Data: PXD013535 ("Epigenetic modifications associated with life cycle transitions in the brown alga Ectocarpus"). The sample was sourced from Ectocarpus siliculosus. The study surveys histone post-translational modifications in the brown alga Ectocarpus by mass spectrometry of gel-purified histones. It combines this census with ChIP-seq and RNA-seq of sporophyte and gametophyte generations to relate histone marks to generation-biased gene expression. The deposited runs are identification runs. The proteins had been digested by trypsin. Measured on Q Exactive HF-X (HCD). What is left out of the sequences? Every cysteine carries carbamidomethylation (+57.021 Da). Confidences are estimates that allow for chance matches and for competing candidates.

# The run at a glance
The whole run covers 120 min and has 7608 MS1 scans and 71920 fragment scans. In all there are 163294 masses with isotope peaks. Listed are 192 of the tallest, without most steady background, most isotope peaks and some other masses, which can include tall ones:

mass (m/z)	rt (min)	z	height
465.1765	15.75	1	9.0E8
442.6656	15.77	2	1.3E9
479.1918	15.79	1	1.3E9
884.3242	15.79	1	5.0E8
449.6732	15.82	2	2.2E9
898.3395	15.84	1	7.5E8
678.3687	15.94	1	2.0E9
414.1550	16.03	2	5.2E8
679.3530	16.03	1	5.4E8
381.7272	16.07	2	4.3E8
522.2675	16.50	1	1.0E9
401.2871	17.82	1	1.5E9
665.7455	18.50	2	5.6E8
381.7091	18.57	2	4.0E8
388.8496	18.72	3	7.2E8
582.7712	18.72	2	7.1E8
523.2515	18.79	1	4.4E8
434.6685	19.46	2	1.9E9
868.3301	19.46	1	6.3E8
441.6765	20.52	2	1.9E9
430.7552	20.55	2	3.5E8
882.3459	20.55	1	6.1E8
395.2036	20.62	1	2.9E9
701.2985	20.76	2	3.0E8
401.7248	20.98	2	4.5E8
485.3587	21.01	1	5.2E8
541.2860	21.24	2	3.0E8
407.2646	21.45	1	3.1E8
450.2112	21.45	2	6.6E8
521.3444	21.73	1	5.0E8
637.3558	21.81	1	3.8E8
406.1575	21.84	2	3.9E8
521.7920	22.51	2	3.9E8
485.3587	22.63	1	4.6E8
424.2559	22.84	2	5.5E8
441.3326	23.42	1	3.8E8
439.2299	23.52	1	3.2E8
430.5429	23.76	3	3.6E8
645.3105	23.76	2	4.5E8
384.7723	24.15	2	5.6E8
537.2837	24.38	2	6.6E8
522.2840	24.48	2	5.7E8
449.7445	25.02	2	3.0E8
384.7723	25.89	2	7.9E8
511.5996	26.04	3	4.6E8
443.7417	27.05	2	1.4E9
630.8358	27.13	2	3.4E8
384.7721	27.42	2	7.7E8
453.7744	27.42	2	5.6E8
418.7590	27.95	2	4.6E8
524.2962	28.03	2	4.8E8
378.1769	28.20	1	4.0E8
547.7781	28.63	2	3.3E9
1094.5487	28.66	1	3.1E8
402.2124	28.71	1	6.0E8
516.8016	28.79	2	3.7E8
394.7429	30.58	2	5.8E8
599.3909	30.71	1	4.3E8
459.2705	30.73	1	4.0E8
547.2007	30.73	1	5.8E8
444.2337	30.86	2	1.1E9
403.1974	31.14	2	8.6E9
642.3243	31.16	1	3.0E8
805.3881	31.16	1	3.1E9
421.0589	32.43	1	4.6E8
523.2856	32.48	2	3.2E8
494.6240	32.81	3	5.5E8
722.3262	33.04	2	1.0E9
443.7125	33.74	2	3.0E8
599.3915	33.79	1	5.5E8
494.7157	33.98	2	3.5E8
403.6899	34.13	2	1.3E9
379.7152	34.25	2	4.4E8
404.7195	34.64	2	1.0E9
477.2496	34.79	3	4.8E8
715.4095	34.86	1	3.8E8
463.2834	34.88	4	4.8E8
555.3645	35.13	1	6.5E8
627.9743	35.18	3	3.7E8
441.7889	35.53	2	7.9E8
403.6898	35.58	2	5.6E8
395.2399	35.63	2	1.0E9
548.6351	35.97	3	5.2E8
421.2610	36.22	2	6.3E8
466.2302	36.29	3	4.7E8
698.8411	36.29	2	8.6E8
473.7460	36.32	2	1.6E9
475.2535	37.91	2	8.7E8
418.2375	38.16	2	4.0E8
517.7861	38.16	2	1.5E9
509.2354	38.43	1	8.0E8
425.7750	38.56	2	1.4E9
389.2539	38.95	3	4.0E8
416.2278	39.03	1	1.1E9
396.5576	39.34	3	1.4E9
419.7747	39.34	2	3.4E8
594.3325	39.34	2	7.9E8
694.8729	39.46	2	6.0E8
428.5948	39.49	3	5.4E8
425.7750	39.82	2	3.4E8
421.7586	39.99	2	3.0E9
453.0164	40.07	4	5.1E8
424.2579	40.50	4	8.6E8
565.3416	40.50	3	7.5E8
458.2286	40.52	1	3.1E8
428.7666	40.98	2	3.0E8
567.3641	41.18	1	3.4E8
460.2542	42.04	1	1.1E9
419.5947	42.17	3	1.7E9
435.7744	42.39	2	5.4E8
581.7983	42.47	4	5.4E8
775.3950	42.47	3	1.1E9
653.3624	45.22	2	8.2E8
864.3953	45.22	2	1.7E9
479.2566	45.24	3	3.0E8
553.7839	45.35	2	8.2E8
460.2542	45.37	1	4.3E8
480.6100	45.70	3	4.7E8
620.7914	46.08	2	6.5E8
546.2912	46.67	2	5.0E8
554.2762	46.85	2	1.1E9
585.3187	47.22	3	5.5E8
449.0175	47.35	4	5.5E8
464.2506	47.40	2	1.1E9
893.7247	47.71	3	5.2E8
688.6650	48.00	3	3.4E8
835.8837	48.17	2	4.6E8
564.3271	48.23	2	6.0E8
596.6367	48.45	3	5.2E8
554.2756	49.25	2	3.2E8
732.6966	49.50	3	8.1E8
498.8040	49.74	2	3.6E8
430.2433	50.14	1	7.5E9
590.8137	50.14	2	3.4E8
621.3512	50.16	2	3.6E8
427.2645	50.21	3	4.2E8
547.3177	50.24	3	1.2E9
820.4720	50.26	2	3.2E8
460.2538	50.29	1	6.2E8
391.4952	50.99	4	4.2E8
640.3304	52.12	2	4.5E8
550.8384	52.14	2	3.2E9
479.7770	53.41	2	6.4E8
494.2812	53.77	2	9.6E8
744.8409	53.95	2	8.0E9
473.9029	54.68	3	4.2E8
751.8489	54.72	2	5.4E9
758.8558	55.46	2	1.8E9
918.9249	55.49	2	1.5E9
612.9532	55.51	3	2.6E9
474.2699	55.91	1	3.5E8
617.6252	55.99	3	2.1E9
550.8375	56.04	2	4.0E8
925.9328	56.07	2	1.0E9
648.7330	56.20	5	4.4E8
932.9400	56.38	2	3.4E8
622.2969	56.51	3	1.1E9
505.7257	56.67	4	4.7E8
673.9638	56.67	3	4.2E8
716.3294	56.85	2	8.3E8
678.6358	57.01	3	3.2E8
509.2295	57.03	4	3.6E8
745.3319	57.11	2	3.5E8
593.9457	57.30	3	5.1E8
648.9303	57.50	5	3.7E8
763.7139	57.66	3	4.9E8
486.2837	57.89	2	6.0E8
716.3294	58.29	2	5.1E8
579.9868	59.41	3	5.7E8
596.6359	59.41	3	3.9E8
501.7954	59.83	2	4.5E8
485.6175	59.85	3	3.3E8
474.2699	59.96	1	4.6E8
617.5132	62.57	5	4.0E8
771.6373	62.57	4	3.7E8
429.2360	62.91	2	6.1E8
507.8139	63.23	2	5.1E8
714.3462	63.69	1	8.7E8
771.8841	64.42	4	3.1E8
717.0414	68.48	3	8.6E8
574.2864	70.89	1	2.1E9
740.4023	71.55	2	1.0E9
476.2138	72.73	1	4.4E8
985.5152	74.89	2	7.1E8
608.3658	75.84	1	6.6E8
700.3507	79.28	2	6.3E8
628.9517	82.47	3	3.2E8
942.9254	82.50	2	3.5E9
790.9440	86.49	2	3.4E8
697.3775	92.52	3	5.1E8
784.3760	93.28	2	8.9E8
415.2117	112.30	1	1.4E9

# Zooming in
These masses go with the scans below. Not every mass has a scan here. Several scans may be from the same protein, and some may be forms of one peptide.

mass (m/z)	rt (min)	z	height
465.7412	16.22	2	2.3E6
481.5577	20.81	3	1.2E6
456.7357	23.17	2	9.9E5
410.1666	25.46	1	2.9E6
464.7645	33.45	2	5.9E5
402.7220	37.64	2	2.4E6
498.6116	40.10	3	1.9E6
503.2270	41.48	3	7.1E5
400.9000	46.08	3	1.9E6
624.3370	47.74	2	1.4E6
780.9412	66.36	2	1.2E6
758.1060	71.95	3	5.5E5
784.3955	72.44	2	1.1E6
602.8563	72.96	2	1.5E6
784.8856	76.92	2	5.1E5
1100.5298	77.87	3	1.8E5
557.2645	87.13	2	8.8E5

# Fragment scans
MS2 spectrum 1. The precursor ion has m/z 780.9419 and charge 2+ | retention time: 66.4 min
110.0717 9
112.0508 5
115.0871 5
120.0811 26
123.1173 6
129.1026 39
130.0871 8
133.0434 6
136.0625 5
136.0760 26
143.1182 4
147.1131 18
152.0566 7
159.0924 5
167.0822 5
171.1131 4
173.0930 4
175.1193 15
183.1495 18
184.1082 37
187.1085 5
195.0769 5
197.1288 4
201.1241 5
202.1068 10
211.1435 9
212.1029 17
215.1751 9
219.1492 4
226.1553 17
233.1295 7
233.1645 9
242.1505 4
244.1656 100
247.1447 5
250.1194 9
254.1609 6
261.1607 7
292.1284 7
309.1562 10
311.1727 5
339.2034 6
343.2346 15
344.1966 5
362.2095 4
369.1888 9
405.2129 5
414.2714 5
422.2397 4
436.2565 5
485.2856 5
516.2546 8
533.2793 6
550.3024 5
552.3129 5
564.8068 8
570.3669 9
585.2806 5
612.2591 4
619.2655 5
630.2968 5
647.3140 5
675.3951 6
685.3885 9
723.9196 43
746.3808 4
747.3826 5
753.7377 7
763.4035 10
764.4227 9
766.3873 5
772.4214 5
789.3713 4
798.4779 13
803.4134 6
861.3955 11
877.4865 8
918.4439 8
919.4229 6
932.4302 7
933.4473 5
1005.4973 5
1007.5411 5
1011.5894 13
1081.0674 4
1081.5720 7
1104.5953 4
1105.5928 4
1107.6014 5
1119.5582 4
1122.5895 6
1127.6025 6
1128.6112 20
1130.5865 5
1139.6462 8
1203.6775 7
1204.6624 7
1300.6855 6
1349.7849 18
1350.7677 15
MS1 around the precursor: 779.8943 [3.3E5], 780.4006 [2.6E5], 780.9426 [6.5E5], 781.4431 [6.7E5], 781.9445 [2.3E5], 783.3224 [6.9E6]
Candidate: NPPIQNVIDAGVVPK
Probability: 99%
Source protein: Importin subunit alpha (Esi_0254_0021, D8LJF5)
Peak assignments: 129.1026 is y1-18; 130.0871 is y1-17; 147.1131 is y1; 183.1495 is PI-28 internal; 184.1082 is a2; 195.0769 is b2-17; 197.1288 is VP internal; 211.1435 is PI internal; 212.1029 is b2; 226.1553 is y2-18; 242.1505 is IQ internal; 244.1656 is y2; 292.1284 is b3-17; 309.1562 is b3; 339.2034 is PIQ internal; 343.2346 is y3; 405.2129 is b4-17; 422.2397 is b4; 436.2565 is PPIQ internal; 533.2793 is b5-17; 550.3024 is b5; 552.3129 is PIQNV internal; 570.3669 is y6; 647.3140 is b6-17; 675.3951 is y13^2; 685.3885 is y7; 723.9196 is y14^2; 746.3808 is b7-17; 763.4035 is b7; 772.4214 is parent-17^2; 798.4779 is y8; 1011.5894 is y10; 1139.6462 is y11; 1300.6855 is b13-17; 1349.7849 is y13

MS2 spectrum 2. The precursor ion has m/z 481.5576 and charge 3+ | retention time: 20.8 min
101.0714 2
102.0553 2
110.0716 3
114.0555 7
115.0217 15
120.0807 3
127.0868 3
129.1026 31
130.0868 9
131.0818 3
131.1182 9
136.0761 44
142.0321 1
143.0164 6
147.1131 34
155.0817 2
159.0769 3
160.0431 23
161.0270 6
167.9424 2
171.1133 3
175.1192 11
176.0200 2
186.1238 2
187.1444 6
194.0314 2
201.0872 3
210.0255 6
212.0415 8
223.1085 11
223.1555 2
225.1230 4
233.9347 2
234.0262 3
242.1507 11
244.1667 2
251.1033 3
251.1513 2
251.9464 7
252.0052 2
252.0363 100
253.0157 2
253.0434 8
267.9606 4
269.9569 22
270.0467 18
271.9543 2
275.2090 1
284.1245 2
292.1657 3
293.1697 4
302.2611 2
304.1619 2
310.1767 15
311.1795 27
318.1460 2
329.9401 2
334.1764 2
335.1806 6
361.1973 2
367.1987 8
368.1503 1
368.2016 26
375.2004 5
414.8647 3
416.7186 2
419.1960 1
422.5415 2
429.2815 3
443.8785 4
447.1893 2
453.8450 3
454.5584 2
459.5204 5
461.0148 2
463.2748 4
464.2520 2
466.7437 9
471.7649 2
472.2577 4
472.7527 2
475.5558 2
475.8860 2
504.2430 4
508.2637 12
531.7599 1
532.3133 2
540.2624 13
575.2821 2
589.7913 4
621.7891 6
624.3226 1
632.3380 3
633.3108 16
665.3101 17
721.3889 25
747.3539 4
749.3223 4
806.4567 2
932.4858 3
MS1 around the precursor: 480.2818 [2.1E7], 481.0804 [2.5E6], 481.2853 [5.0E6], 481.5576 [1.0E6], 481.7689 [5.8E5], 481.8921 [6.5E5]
Candidate: [+42.0106]-ASYM[+15.9949]GKDKEAER
Probability: 99%
Source protein: Importin subunit alpha (Esi_0254_0021, D8LJF5)
Peak assignments: 102.0553 is immonium E; 114.0555 is b1; 136.0761 is immonium Y; 175.1192 is y1; 201.0872 is b2; 304.1619 is y2; 375.2004 is y3; 414.8647 is y10^3; 443.8785 is y11^3; 447.1893 is b4-64; 466.7437 is y8^2; 475.5558 is parent-18^3; 475.8860 is parent-17^3; 504.2430 is y4; 508.2637 is y9-64^2; 540.2624 is y9^2; 589.7913 is y10-64^2; 621.7891 is y10^2; 632.3380 is y5; 633.3108 is y11-64^2; 665.3101 is y11^2; 932.4858 is y8

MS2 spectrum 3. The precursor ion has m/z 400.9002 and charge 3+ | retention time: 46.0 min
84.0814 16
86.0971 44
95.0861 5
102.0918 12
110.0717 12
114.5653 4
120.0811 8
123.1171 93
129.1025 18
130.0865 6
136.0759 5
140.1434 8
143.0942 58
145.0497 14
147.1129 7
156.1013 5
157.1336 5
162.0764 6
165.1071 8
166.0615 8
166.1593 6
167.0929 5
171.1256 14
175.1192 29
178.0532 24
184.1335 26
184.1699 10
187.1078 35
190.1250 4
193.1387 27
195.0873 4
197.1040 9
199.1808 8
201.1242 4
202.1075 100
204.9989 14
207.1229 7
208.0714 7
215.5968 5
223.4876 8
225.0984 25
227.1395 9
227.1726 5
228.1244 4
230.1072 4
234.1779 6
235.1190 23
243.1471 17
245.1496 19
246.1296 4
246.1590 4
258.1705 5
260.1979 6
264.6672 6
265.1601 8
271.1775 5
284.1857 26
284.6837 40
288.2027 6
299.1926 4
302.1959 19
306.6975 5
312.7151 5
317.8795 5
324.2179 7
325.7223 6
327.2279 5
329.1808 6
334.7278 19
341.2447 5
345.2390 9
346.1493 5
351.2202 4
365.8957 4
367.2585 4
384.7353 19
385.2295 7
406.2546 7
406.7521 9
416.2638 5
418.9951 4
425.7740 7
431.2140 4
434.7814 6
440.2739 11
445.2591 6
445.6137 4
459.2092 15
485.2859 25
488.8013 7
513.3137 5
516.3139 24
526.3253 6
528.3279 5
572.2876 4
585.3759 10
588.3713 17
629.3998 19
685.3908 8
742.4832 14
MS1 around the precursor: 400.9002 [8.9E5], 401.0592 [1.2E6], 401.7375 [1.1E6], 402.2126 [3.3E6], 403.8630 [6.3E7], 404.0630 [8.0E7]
Candidate: SHPHLLDIIR
Probability: 99%
Source protein: Acyl-coenzyme A dehydrogenase (Esi_0182_0007, D8LGX1)
Peak assignments: 86.0971 is immonium L/I; 110.0717 is immonium H; 175.1192 is y1; 197.1040 is a2; 225.0984 is b2; 230.1072 is b4^2; 271.1775 is y2-17; 288.2027 is y2; 431.2140 is a4; 440.2739 is y7^2; 459.2092 is b4; 488.8013 is y8^2; 516.3139 is y4; 629.3998 is y5; 742.4832 is y6

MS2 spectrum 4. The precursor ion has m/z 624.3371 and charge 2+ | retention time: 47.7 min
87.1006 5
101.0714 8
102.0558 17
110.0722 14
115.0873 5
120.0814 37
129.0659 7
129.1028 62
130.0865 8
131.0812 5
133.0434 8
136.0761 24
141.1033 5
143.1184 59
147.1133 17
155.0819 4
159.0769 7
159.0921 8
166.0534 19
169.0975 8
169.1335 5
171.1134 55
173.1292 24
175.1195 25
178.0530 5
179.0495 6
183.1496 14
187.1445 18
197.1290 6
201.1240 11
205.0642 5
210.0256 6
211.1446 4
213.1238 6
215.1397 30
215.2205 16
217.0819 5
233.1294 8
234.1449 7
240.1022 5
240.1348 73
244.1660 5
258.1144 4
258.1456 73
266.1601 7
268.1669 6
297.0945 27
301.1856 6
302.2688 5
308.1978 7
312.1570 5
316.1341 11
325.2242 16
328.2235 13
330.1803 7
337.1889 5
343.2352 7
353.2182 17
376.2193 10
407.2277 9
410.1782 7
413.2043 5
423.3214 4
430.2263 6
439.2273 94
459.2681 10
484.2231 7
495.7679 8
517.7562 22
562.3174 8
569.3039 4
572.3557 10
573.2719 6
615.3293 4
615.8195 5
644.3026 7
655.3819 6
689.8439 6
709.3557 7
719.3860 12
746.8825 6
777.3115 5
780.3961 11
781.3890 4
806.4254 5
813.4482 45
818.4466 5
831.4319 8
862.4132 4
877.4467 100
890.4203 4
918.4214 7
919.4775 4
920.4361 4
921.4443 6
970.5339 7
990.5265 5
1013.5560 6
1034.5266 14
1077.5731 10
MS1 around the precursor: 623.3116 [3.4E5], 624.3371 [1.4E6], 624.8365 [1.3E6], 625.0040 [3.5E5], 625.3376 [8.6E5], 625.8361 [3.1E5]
Candidate: GISLPAM[+15.9949]SVAASK
Probability: 99%
Source protein: Acyl-coenzyme A dehydrogenase (Esi_0182_0007, D8LGX1)
Peak assignments: 129.1028 is y1-18; 130.0865 is y1-17; 131.0812 is AS-28 internal; 141.1033 is PA-28 internal; 143.1184 is a2; 147.1133 is y1; 159.0769 is AS internal; 169.0975 is PA internal; 171.1134 is b2; 173.1292 is IS-28 internal; 183.1496 is LP-28 internal; 201.1240 is IS internal; 211.1446 is LP internal; 234.1449 is y2; 240.1348 is b3-18; 258.1456 is b3; 316.1341 is PAM[+15.9949] internal; 353.2182 is b4-18; 376.2193 is y4; 407.2277 is y9-64^2; 430.2263 is y9-18^2; 439.2273 is y9^2; 495.7679 is y10^2; 562.3174 is y6; 573.2719 is PAM[+15.9949]SVA internal; 615.3293 is parent-18^2; 615.8195 is parent-17^2; 709.3557 is y7; 780.3961 is y8; 813.4482 is y9-64; 877.4467 is y9; 990.5265 is y10; 1077.5731 is y11

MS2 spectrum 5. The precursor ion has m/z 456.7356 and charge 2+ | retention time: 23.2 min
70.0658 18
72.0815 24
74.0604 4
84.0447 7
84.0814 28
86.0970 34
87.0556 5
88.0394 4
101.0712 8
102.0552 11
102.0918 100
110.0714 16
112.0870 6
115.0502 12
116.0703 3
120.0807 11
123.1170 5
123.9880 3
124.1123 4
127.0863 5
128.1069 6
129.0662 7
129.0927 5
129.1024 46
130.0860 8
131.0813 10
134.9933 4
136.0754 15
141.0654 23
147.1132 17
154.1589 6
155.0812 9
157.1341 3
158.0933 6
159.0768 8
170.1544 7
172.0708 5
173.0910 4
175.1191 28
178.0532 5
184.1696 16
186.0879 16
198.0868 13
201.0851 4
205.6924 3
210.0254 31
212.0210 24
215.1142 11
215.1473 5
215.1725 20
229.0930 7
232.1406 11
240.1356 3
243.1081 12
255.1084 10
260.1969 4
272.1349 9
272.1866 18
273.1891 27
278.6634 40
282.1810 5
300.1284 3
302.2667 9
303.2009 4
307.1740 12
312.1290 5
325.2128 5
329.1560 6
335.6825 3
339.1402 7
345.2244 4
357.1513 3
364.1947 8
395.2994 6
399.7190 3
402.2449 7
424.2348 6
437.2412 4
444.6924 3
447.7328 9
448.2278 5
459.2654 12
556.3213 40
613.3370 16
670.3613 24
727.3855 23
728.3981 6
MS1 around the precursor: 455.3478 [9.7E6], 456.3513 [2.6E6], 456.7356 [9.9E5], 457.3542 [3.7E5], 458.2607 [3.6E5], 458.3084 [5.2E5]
Candidate: GGAGGGPGGIGR
Probability: 99%
Source protein: M-AAA protease subunit, Afg3/Yta10-like protein (Afg3-like, D7FYY6)
Peak assignments: 70.0658 is immonium P; 86.0970 is immonium L/I; 87.0556 is a2; 112.0870 is immonium R-17; 115.0502 is b2; 158.0933 is a3; 172.0708 is GGG internal; 175.1191 is y1; 186.0879 is b3; 215.1142 is y2-17; 232.1406 is y2; 243.1081 is b4; 272.1349 is a5; 278.6634 is y6^2; 300.1284 is b5; 307.1740 is y7^2; 329.1560 is a6; 335.6825 is y8^2; 339.1402 is b6-18; 345.2244 is y3; 357.1513 is b6; 364.1947 is y9^2; 399.7190 is y10^2; 402.2449 is y4; 447.7328 is parent-18^2; 448.2278 is parent-17^2; 459.2654 is y5; 556.3213 is y6; 613.3370 is y7; 670.3613 is y8; 727.3855 is y9

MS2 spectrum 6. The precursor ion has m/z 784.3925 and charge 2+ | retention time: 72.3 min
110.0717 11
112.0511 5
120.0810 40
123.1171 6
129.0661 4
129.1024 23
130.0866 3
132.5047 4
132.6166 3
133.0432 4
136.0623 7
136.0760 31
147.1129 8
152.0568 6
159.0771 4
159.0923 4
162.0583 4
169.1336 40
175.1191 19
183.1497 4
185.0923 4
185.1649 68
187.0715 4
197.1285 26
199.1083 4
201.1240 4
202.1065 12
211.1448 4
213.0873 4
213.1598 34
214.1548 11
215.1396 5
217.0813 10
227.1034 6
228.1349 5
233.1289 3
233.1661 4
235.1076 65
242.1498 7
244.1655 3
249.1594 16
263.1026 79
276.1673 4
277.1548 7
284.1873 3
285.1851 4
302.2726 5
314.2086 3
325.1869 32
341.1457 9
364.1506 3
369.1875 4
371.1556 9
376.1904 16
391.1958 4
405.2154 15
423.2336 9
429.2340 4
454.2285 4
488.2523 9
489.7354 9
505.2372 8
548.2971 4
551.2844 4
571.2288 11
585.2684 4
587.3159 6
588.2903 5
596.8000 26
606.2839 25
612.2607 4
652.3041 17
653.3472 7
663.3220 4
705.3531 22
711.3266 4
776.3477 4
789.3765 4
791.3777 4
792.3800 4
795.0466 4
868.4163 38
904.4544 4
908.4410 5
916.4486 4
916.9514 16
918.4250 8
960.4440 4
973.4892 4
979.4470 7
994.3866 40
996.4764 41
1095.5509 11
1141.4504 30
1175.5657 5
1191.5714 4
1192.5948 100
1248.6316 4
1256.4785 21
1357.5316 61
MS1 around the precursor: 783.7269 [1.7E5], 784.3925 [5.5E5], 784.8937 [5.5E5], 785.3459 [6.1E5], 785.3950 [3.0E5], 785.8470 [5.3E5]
Candidate: DFIPVQYVTESNR
Probability: 99%
Source protein: M-AAA protease subunit, Afg3/Yta10-like protein (Afg3-like, D7FYY6)
Peak assignments: 120.0810 is immonium F; 136.0760 is immonium Y; 169.1336 is PV-28 internal; 175.1191 is y1; 183.1497 is IP-28 internal; 197.1285 is PV internal; 201.1240 is VT internal; 211.1448 is IP internal; 217.0813 is ES internal; 228.1349 is VQ internal; 235.1076 is a2; 263.1026 is b2; 325.1869 is PVQ internal; 376.1904 is b3; 391.1958 is VQY internal; 488.2523 is PVQY internal; 489.7354 is y8-18^2; 505.2372 is y4; 587.3159 is PVQYV internal; 588.2903 is y10-17^2; 596.8000 is y10^2; 606.2839 is y5; 653.3472 is y11^2; 705.3531 is y6; 868.4163 is y7; 979.4470 is y8-17; 996.4764 is y8; 1095.5509 is y9; 1175.5657 is b10-17; 1192.5948 is b10

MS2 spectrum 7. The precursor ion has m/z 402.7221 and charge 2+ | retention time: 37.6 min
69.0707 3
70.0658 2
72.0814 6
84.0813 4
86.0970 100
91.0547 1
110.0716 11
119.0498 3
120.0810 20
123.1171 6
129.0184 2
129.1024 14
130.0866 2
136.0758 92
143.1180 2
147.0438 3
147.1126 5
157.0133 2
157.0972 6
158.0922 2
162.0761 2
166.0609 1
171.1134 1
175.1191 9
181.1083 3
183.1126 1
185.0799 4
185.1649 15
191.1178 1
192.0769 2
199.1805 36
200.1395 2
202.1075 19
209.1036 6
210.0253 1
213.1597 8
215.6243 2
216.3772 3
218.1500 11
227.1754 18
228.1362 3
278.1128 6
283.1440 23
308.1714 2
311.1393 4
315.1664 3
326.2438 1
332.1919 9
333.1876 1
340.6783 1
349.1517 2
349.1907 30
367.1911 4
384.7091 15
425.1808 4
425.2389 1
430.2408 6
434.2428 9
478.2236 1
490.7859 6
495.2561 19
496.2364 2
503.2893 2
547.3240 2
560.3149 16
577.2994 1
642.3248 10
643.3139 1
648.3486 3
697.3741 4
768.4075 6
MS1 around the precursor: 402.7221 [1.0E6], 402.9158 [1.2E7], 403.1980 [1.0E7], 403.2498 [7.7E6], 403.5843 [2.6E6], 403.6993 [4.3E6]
Candidate: GVAFPTGR
Probability: 55%
Source protein: Acyl-coenzyme A dehydrogenase (Esi_0182_0007, D8LGX1), if the peptide is right
Peak assignments: 70.0658 is immonium P; 72.0814 is immonium V; 120.0810 is immonium F; 129.1024 is a2; 157.0972 is b2; 158.0922 is y1-17; 175.1191 is y1; 200.1395 is a3; 215.6243 is y4^2; 228.1362 is b3; 333.1876 is y3; 430.2408 is y4; 648.3486 is y6

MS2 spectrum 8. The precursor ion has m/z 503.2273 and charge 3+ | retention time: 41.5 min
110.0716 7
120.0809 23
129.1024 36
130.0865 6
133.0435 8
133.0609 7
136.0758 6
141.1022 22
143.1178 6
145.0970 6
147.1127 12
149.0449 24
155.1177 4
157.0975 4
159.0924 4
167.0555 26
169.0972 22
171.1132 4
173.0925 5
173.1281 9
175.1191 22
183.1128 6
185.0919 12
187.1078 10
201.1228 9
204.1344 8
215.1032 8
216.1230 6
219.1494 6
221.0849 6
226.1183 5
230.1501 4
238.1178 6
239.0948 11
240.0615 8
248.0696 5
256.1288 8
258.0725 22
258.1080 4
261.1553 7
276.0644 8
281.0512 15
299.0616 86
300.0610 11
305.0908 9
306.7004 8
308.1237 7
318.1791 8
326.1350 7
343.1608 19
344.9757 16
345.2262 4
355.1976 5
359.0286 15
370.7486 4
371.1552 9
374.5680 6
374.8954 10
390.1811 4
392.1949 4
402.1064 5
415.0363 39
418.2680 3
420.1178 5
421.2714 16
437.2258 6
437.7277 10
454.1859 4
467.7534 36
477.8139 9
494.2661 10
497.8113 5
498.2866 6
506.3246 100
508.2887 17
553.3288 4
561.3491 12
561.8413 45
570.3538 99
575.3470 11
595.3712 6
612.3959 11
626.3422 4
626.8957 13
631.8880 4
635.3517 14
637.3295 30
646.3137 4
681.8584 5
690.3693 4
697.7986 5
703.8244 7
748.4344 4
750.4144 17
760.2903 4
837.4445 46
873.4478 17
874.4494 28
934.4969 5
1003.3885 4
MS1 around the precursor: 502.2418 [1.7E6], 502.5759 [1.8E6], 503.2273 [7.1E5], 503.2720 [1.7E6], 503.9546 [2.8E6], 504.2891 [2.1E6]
Candidate: none found

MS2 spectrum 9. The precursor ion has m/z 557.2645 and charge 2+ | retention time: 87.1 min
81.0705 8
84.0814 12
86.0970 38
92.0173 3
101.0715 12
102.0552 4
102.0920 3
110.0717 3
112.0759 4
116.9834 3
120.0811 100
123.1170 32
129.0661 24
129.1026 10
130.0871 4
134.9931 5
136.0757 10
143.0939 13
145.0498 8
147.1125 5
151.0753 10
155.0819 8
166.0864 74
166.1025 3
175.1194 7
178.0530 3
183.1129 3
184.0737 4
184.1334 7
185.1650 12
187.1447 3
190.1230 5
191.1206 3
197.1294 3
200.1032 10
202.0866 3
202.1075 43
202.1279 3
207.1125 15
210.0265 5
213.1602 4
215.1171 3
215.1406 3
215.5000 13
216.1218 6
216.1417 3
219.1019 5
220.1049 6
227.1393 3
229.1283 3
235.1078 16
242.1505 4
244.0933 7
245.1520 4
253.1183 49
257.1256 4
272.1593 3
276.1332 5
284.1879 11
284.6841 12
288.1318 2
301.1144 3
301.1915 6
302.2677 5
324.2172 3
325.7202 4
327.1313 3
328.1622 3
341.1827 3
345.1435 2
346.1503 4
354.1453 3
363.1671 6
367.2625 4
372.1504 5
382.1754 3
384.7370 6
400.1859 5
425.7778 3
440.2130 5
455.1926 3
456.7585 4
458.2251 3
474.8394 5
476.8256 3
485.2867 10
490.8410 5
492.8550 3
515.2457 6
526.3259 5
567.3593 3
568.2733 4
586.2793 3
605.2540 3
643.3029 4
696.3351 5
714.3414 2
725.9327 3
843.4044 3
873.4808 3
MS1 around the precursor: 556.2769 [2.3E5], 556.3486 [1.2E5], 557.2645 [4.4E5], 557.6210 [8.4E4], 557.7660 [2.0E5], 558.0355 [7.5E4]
Candidate: GAAGDTLGAFSF
Probability: 99%
Source protein: Importin subunit alpha (Esi_0254_0021, D8LJF5)
Peak assignments: 86.0970 is immonium L/I; 101.0715 is a2; 120.0811 is immonium F; 129.0661 is b2; 166.0864 is y1; 187.1447 is TL-28 internal; 197.1294 is TL-18 internal; 200.1032 is b3; 215.1406 is TL internal; 229.1283 is a4; 235.1078 is y2-18; 242.1505 is LGA internal; 244.0933 is AGD internal; 253.1183 is y2; 257.1256 is b4; 272.1593 is TLG internal; 276.1332 is GAF internal; 354.1453 is b5-18; 363.1671 is GAFS internal; 372.1504 is b5; 382.1754 is y3-18; 400.1859 is y3; 455.1926 is b6-18; 568.2733 is b7-18; 586.2793 is b7; 643.3029 is b8; 696.3351 is b9-18; 714.3414 is b9; 843.4044 is b10-18

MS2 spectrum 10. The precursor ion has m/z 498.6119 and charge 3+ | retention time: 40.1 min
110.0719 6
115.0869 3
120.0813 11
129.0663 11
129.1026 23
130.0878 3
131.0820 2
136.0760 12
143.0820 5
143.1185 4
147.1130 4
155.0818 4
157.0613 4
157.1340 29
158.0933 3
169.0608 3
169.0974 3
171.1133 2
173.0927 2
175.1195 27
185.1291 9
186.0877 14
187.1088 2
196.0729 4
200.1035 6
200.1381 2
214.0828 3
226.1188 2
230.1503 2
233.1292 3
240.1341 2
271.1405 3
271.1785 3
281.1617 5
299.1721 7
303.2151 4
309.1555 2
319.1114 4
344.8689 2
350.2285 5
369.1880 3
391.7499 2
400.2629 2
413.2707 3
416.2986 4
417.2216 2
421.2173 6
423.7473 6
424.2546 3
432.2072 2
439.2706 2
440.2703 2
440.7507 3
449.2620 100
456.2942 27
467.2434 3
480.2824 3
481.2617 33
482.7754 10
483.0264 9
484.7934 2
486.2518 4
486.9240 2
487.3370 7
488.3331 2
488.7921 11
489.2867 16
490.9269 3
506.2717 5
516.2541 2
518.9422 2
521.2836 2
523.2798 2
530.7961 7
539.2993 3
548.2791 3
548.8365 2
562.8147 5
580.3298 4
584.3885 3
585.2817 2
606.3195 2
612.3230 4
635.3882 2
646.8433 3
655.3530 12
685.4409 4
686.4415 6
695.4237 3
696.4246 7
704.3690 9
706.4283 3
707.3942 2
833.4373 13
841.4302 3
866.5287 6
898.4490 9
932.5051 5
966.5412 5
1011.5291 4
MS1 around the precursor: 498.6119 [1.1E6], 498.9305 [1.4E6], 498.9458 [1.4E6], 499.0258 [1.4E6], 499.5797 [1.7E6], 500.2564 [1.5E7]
Candidate: ALGQIIGHGVANSTR
Probability: 99%
Source protein: Acyl-coenzyme A dehydrogenase (Esi_0182_0007, D8LGX1)
Peak assignments: 110.0719 is immonium H; 157.1340 is a2; 158.0933 is y1-17; 175.1195 is y1; 185.1291 is b2; 299.1721 is LGQ internal; 421.2173 is y8^2; 506.2717 is y10^2; 548.2791 is y5; 562.8147 is y11^2; 635.3882 is b7-18; 646.8433 is y13-17^2; 655.3530 is y13^2; 704.3690 is y7; 841.4302 is y8; 898.4490 is y9; 1011.5291 is y10

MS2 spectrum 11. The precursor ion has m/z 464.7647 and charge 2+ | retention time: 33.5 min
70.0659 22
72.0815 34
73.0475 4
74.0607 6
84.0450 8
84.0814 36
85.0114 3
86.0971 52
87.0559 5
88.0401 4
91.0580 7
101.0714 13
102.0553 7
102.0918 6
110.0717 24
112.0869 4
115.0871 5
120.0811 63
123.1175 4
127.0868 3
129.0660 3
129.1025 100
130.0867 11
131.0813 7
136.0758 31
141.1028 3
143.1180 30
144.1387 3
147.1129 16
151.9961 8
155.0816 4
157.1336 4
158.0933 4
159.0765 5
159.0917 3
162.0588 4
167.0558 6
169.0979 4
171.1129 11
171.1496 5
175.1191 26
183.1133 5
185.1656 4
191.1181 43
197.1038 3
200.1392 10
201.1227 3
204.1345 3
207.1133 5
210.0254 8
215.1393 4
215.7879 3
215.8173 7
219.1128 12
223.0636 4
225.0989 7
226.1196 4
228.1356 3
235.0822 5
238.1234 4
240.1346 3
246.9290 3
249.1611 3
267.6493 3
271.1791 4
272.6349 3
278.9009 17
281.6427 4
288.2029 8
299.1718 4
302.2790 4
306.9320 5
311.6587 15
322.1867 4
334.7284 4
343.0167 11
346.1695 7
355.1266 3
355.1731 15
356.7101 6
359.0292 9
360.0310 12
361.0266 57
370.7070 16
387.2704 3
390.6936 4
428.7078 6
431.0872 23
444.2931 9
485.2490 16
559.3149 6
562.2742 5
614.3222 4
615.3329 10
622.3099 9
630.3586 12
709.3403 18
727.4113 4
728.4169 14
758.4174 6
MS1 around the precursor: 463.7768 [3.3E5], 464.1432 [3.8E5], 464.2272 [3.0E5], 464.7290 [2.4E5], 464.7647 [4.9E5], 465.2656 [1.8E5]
Candidate: AVQADGVLR
Probability: 99%
Source protein: Acyl-coenzyme A dehydrogenase (Esi_0182_0007, D8LGX1)
Peak assignments: 72.0815 is immonium V; 84.0450 is immonium Q-17; 86.0971 is immonium L/I; 88.0401 is immonium D; 101.0714 is immonium Q; 112.0869 is immonium R-17; 143.1180 is a2; 158.0933 is y1-17; 171.1129 is b2; 175.1191 is y1; 271.1791 is a3; 288.2029 is y2; 299.1718 is b3; 370.7070 is y7-18^2; 387.2704 is y3; 444.2931 is y4; 559.3149 is y5; 630.3586 is y6; 758.4174 is y7

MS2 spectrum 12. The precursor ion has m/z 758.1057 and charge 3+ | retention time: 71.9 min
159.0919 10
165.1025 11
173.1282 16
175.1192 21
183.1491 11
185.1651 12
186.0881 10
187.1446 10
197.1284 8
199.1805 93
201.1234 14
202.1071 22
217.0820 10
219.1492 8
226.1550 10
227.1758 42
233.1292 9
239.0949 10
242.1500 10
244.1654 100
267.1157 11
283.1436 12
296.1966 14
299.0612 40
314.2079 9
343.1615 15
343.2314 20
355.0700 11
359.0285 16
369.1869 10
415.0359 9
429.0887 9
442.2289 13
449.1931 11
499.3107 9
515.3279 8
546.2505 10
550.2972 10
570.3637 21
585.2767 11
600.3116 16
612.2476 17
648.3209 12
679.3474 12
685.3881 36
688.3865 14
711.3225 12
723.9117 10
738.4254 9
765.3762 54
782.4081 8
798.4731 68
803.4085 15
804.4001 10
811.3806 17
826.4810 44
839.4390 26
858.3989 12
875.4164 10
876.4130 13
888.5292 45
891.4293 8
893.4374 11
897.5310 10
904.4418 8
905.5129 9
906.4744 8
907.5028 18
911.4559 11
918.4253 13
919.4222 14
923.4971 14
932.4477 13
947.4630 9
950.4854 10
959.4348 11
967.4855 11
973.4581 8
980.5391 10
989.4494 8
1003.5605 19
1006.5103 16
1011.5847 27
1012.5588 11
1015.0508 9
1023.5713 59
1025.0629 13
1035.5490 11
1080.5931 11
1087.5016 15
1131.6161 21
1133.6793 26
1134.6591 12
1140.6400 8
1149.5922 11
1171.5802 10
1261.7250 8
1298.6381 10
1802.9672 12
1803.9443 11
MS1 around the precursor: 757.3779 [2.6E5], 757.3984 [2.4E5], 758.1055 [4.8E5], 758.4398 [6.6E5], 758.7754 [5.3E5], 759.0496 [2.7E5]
Relative to scan 1, this peptide measures about 711.43 Da heavier. Recurring here: that scan's y2, y3, y6, y7, y8, y10 and y14^2. Shifted by that mass: scan 1's b4 to 1133.6793 (b10 here), b5 to 1261.7250 (b11 here).
Candidate: ILSIERNPPIQNVIDAGVVPK
Probability: 99%
Source protein: Importin subunit alpha (Esi_0254_0021, D8LJF5)
Peak assignments: 199.1805 is a2; 226.1550 is y2-18; 227.1758 is b2; 244.1654 is y2; 296.1966 is b3-18; 314.2079 is b3; 343.1615 is DAGV internal; 343.2314 is y3; 442.2289 is NVID internal; 550.2972 is PPIQN internal; 570.3637 is y6; 685.3881 is y7; 688.3865 is b12^2; 723.9117 is y14^2; 798.4731 is y8; 826.4810 is b7; 897.5310 is y9; 905.5129 is b8-18; 907.5028 is b17-17^2; 1003.5605 is b9-17; 1011.5847 is y10; 1015.0508 is y19-17^2; 1023.5713 is y19^2; 1133.6793 is b10; 1261.7250 is b11

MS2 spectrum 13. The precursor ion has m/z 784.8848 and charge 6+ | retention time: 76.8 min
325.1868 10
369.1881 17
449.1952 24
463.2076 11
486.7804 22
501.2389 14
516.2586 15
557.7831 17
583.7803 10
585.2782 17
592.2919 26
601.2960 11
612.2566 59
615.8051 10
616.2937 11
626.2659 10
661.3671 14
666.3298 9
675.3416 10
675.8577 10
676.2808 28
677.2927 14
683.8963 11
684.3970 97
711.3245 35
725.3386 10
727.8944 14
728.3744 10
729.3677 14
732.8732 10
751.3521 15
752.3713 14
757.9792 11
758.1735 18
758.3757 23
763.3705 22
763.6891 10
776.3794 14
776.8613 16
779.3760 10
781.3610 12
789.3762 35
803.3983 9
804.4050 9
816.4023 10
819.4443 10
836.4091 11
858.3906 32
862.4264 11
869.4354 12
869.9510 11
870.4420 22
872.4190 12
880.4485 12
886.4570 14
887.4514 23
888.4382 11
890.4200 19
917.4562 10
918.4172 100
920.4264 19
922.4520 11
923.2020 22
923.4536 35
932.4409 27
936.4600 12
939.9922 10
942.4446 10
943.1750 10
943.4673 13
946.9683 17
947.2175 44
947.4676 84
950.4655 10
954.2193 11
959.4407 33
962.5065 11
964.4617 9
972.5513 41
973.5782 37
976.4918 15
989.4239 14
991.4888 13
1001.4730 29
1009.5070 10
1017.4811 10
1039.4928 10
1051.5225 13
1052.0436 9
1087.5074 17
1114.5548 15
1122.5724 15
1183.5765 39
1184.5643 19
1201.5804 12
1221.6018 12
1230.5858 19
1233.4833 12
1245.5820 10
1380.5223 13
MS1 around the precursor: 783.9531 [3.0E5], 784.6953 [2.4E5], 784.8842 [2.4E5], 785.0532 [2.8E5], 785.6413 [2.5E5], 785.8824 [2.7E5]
Candidate: unknown

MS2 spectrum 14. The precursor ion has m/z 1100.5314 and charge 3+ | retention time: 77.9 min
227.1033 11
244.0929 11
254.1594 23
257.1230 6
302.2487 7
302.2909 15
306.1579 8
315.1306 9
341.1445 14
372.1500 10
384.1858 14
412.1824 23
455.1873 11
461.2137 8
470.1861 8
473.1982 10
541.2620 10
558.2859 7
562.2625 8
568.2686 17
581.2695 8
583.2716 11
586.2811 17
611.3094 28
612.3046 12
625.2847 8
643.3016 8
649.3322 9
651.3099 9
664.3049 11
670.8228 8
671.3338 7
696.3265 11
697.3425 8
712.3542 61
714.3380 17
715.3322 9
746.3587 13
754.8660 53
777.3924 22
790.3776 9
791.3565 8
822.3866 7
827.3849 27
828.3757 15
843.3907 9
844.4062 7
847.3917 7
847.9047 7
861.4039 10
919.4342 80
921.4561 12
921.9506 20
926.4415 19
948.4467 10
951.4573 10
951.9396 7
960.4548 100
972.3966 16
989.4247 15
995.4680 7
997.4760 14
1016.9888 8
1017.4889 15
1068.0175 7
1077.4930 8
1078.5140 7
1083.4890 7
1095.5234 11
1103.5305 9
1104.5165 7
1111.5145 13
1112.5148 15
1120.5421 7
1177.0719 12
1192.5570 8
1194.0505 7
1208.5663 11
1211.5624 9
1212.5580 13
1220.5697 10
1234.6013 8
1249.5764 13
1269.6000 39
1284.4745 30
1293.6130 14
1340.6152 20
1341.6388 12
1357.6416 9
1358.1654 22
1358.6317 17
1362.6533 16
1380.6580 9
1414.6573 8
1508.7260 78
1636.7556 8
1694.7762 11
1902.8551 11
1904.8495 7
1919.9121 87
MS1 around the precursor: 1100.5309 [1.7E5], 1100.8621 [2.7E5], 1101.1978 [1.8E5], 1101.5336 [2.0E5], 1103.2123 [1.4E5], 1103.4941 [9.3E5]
Compared with scan 9, this peptide measures about 2186.06 Da heavier. Recurring here: scan 9's b4, b5, b7, b8 and b9.
Candidate: GAAGDTLGAFSFATIPEGGAPAAGTNAVDTPAHMR
Probability: 99%
Source protein: Importin subunit alpha (Esi_0254_0021, D8LJF5)
Peak assignments: 227.1033 is PE internal; 244.0929 is AGD internal; 257.1230 is b4; 306.1579 is y2; 315.1306 is AAGD internal; 341.1445 is PEGG internal; 372.1500 is b5; 412.1824 is PEGGA internal; 455.1873 is b6-18; 473.1982 is b6; 558.2859 is a7; 568.2686 is b7-18; 586.2811 is b7; 611.3094 is y5; 625.2847 is b8-18; 643.3016 is b8; 670.8228 is y13^2; 696.3265 is b9-18; 697.3425 is y14-18^2; 712.3542 is y6; 714.3380 is b9; 746.3587 is y15-17^2; 754.8660 is y15^2; 790.3776 is y16^2; 827.3849 is y7; 843.3907 is b10-18; 847.3917 is y18^2; 861.4039 is b10; 926.4415 is y8; 948.4467 is b11; 951.4573 is y20-18^2; 951.9396 is y20-17^2; 960.4548 is y20^2; 997.4760 is y9; 1016.9888 is y21^2; 1017.4889 is y21^2+i; 1077.4930 is b12-18; 1095.5234 is b12; 1111.5145 is y10; 1112.5148 is y10+i; 1211.5624 is y25-17^2; 1212.5580 is y11; 1249.5764 is b14-18; 1269.6000 is y12; 1293.6130 is y26^2; 1340.6152 is y13; 1357.6416 is y28^2; 1362.6533 is b15-18; 1380.6580 is b15; 1508.7260 is y15; 1636.7556 is y17; 1902.8551 is y20-17; 1919.9121 is y20

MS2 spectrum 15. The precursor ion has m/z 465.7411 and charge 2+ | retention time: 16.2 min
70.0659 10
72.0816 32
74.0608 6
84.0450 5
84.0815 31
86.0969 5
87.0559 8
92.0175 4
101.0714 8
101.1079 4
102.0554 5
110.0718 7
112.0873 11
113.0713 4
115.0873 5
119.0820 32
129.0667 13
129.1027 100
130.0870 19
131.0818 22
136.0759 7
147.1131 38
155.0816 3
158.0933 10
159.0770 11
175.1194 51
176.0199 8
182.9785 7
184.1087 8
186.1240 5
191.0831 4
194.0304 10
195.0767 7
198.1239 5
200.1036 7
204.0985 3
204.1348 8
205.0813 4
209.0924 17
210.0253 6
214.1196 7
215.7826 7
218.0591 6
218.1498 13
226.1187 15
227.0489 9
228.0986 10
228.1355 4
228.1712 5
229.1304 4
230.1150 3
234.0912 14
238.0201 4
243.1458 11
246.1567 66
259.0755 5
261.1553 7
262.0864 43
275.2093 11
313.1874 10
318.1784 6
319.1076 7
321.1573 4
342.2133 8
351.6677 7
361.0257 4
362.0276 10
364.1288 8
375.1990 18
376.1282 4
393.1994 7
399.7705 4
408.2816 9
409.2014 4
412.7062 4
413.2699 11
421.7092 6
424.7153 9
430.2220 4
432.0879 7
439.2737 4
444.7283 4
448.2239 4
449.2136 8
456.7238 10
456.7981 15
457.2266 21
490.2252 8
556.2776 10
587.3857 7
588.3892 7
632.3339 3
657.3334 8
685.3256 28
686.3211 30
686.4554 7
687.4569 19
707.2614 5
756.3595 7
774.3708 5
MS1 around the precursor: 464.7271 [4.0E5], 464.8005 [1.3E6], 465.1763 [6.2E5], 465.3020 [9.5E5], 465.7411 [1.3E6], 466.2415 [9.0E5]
Candidate: AGVGRDEAR
Probability: 90%
Source protein: Importin subunit alpha (Esi_0254_0021, D8LJF5)
Peak assignments: 72.0816 is immonium V; 84.0450 is immonium E-18; 101.0714 is a2; 102.0554 is immonium E; 112.0873 is immonium R-17; 129.0667 is b2; 158.0933 is y1-17; 175.1194 is y1; 214.1196 is GVG internal; 228.1355 is b3; 229.1304 is y2-17; 246.1567 is y2; 375.1990 is y3; 393.1994 is y7-17^2; 421.7092 is y8-17^2; 430.2220 is y8^2; 457.2266 is parent-17^2; 490.2252 is y4; 556.2776 is b6; 657.3334 is a7; 685.3256 is b7; 686.3211 is y6-17; 756.3595 is b8

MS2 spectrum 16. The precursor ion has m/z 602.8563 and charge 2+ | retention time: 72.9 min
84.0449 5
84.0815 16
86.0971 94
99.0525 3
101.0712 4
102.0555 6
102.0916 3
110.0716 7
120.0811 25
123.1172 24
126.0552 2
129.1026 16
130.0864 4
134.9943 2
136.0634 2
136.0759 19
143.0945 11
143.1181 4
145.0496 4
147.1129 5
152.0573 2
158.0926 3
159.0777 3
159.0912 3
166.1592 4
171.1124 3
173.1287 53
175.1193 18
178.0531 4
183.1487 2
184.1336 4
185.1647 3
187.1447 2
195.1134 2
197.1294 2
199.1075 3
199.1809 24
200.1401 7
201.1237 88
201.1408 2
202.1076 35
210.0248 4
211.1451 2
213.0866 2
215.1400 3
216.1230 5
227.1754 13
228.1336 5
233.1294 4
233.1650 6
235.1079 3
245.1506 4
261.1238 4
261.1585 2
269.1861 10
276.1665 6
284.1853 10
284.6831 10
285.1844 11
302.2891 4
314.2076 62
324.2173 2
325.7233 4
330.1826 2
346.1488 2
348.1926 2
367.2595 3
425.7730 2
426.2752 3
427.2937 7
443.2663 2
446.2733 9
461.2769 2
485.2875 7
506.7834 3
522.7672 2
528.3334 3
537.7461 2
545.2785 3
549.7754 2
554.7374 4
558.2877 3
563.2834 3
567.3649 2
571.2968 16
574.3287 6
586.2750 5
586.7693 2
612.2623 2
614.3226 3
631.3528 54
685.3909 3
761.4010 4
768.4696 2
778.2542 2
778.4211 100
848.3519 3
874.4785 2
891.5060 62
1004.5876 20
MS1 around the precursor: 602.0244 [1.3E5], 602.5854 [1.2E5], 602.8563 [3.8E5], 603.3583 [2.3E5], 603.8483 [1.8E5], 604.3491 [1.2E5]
Candidate: SLIIFGQGLTR
Probability: 99%
Source protein: Acyl-coenzyme A dehydrogenase (Esi_0182_0007, D8LGX1)
Peak assignments: 84.0449 is immonium Q-17; 86.0971 is immonium L/I; 101.0712 is immonium Q; 120.0811 is immonium F; 143.1181 is GL-28 internal; 158.0926 is y1-17; 171.1124 is GL internal; 173.1287 is a2; 175.1193 is y1; 187.1447 is LT-28 internal; 197.1294 is LT-18 internal; 199.1809 is LI-28 internal; 201.1237 is b2; 215.1400 is LT internal; 227.1754 is LI internal; 233.1650 is IF-28 internal; 261.1585 is IF internal; 276.1665 is y2; 314.2076 is b3; 427.2937 is b4; 446.2733 is y4; 574.3287 is y5; 614.3226 is y6-17; 631.3528 is y6; 761.4010 is y7-17; 778.4211 is y7; 874.4785 is y8-17; 891.5060 is y8; 1004.5876 is y9

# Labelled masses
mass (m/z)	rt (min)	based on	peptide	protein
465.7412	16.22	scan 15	AGVGRDEAR	Importin subunit alpha (D8LJF5)
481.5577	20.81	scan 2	[+42.0106]-ASYM[+15.9949]GKDKEAER	Importin subunit alpha (D8LJF5)
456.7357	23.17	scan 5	GGAGGGPGGIGR	Afg3-like
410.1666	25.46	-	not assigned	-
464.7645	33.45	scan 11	AVQADGVLR	Acyl-coenzyme A dehydrogenase (D8LGX1)
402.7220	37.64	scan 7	GVAFPTGR (uncertain)	Acyl-coenzyme A dehydrogenase (D8LGX1), if the peptide is right
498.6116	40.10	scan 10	ALGQIIGHGVANSTR	Acyl-coenzyme A dehydrogenase (D8LGX1)
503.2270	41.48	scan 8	not assigned	-
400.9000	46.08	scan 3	SHPHLLDIIR	Acyl-coenzyme A dehydrogenase (D8LGX1)
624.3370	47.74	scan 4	GISLPAM[+15.9949]SVAASK	Acyl-coenzyme A dehydrogenase (D8LGX1)
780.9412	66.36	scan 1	NPPIQNVIDAGVVPK	Importin subunit alpha (D8LJF5)
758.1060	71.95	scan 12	ILSIERNPPIQNVIDAGVVPK	Importin subunit alpha (D8LJF5)
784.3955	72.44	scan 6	DFIPVQYVTESNR	Afg3-like
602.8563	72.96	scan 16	SLIIFGQGLTR	Acyl-coenzyme A dehydrogenase (D8LGX1)
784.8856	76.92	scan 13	not assigned	-
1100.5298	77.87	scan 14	GAAGDTLGAFSFATIPEGGAPAAGTNAVDTPAHMR	Importin subunit alpha (D8LJF5)
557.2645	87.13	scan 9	GAAGDTLGAFSF	Importin subunit alpha (D8LJF5)

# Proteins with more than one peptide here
- Scans 1, 2, 9, 12, 14 and 15: 6 peptides of Importin subunit alpha (Esi_0254_0021, D8LJF5). These scans cover residues 2-13, 19-27, 53-87 and 116-136 of its 556 residues.
- Scans 3, 4, 10, 11 and 16: 5 peptides of Acyl-coenzyme A dehydrogenase (Esi_0182_0007, D8LGX1). These scans cover residues 344-356, 474-494, 508-522 and 698-706 of its 776 residues. Scan 7 may belong here too.
- Scans 5 and 6: 2 peptides of M-AAA protease subunit, Afg3/Yta10-like protein (Afg3-like, D7FYY6). These scans cover residues 378-390 and 420-431 of its 931 residues.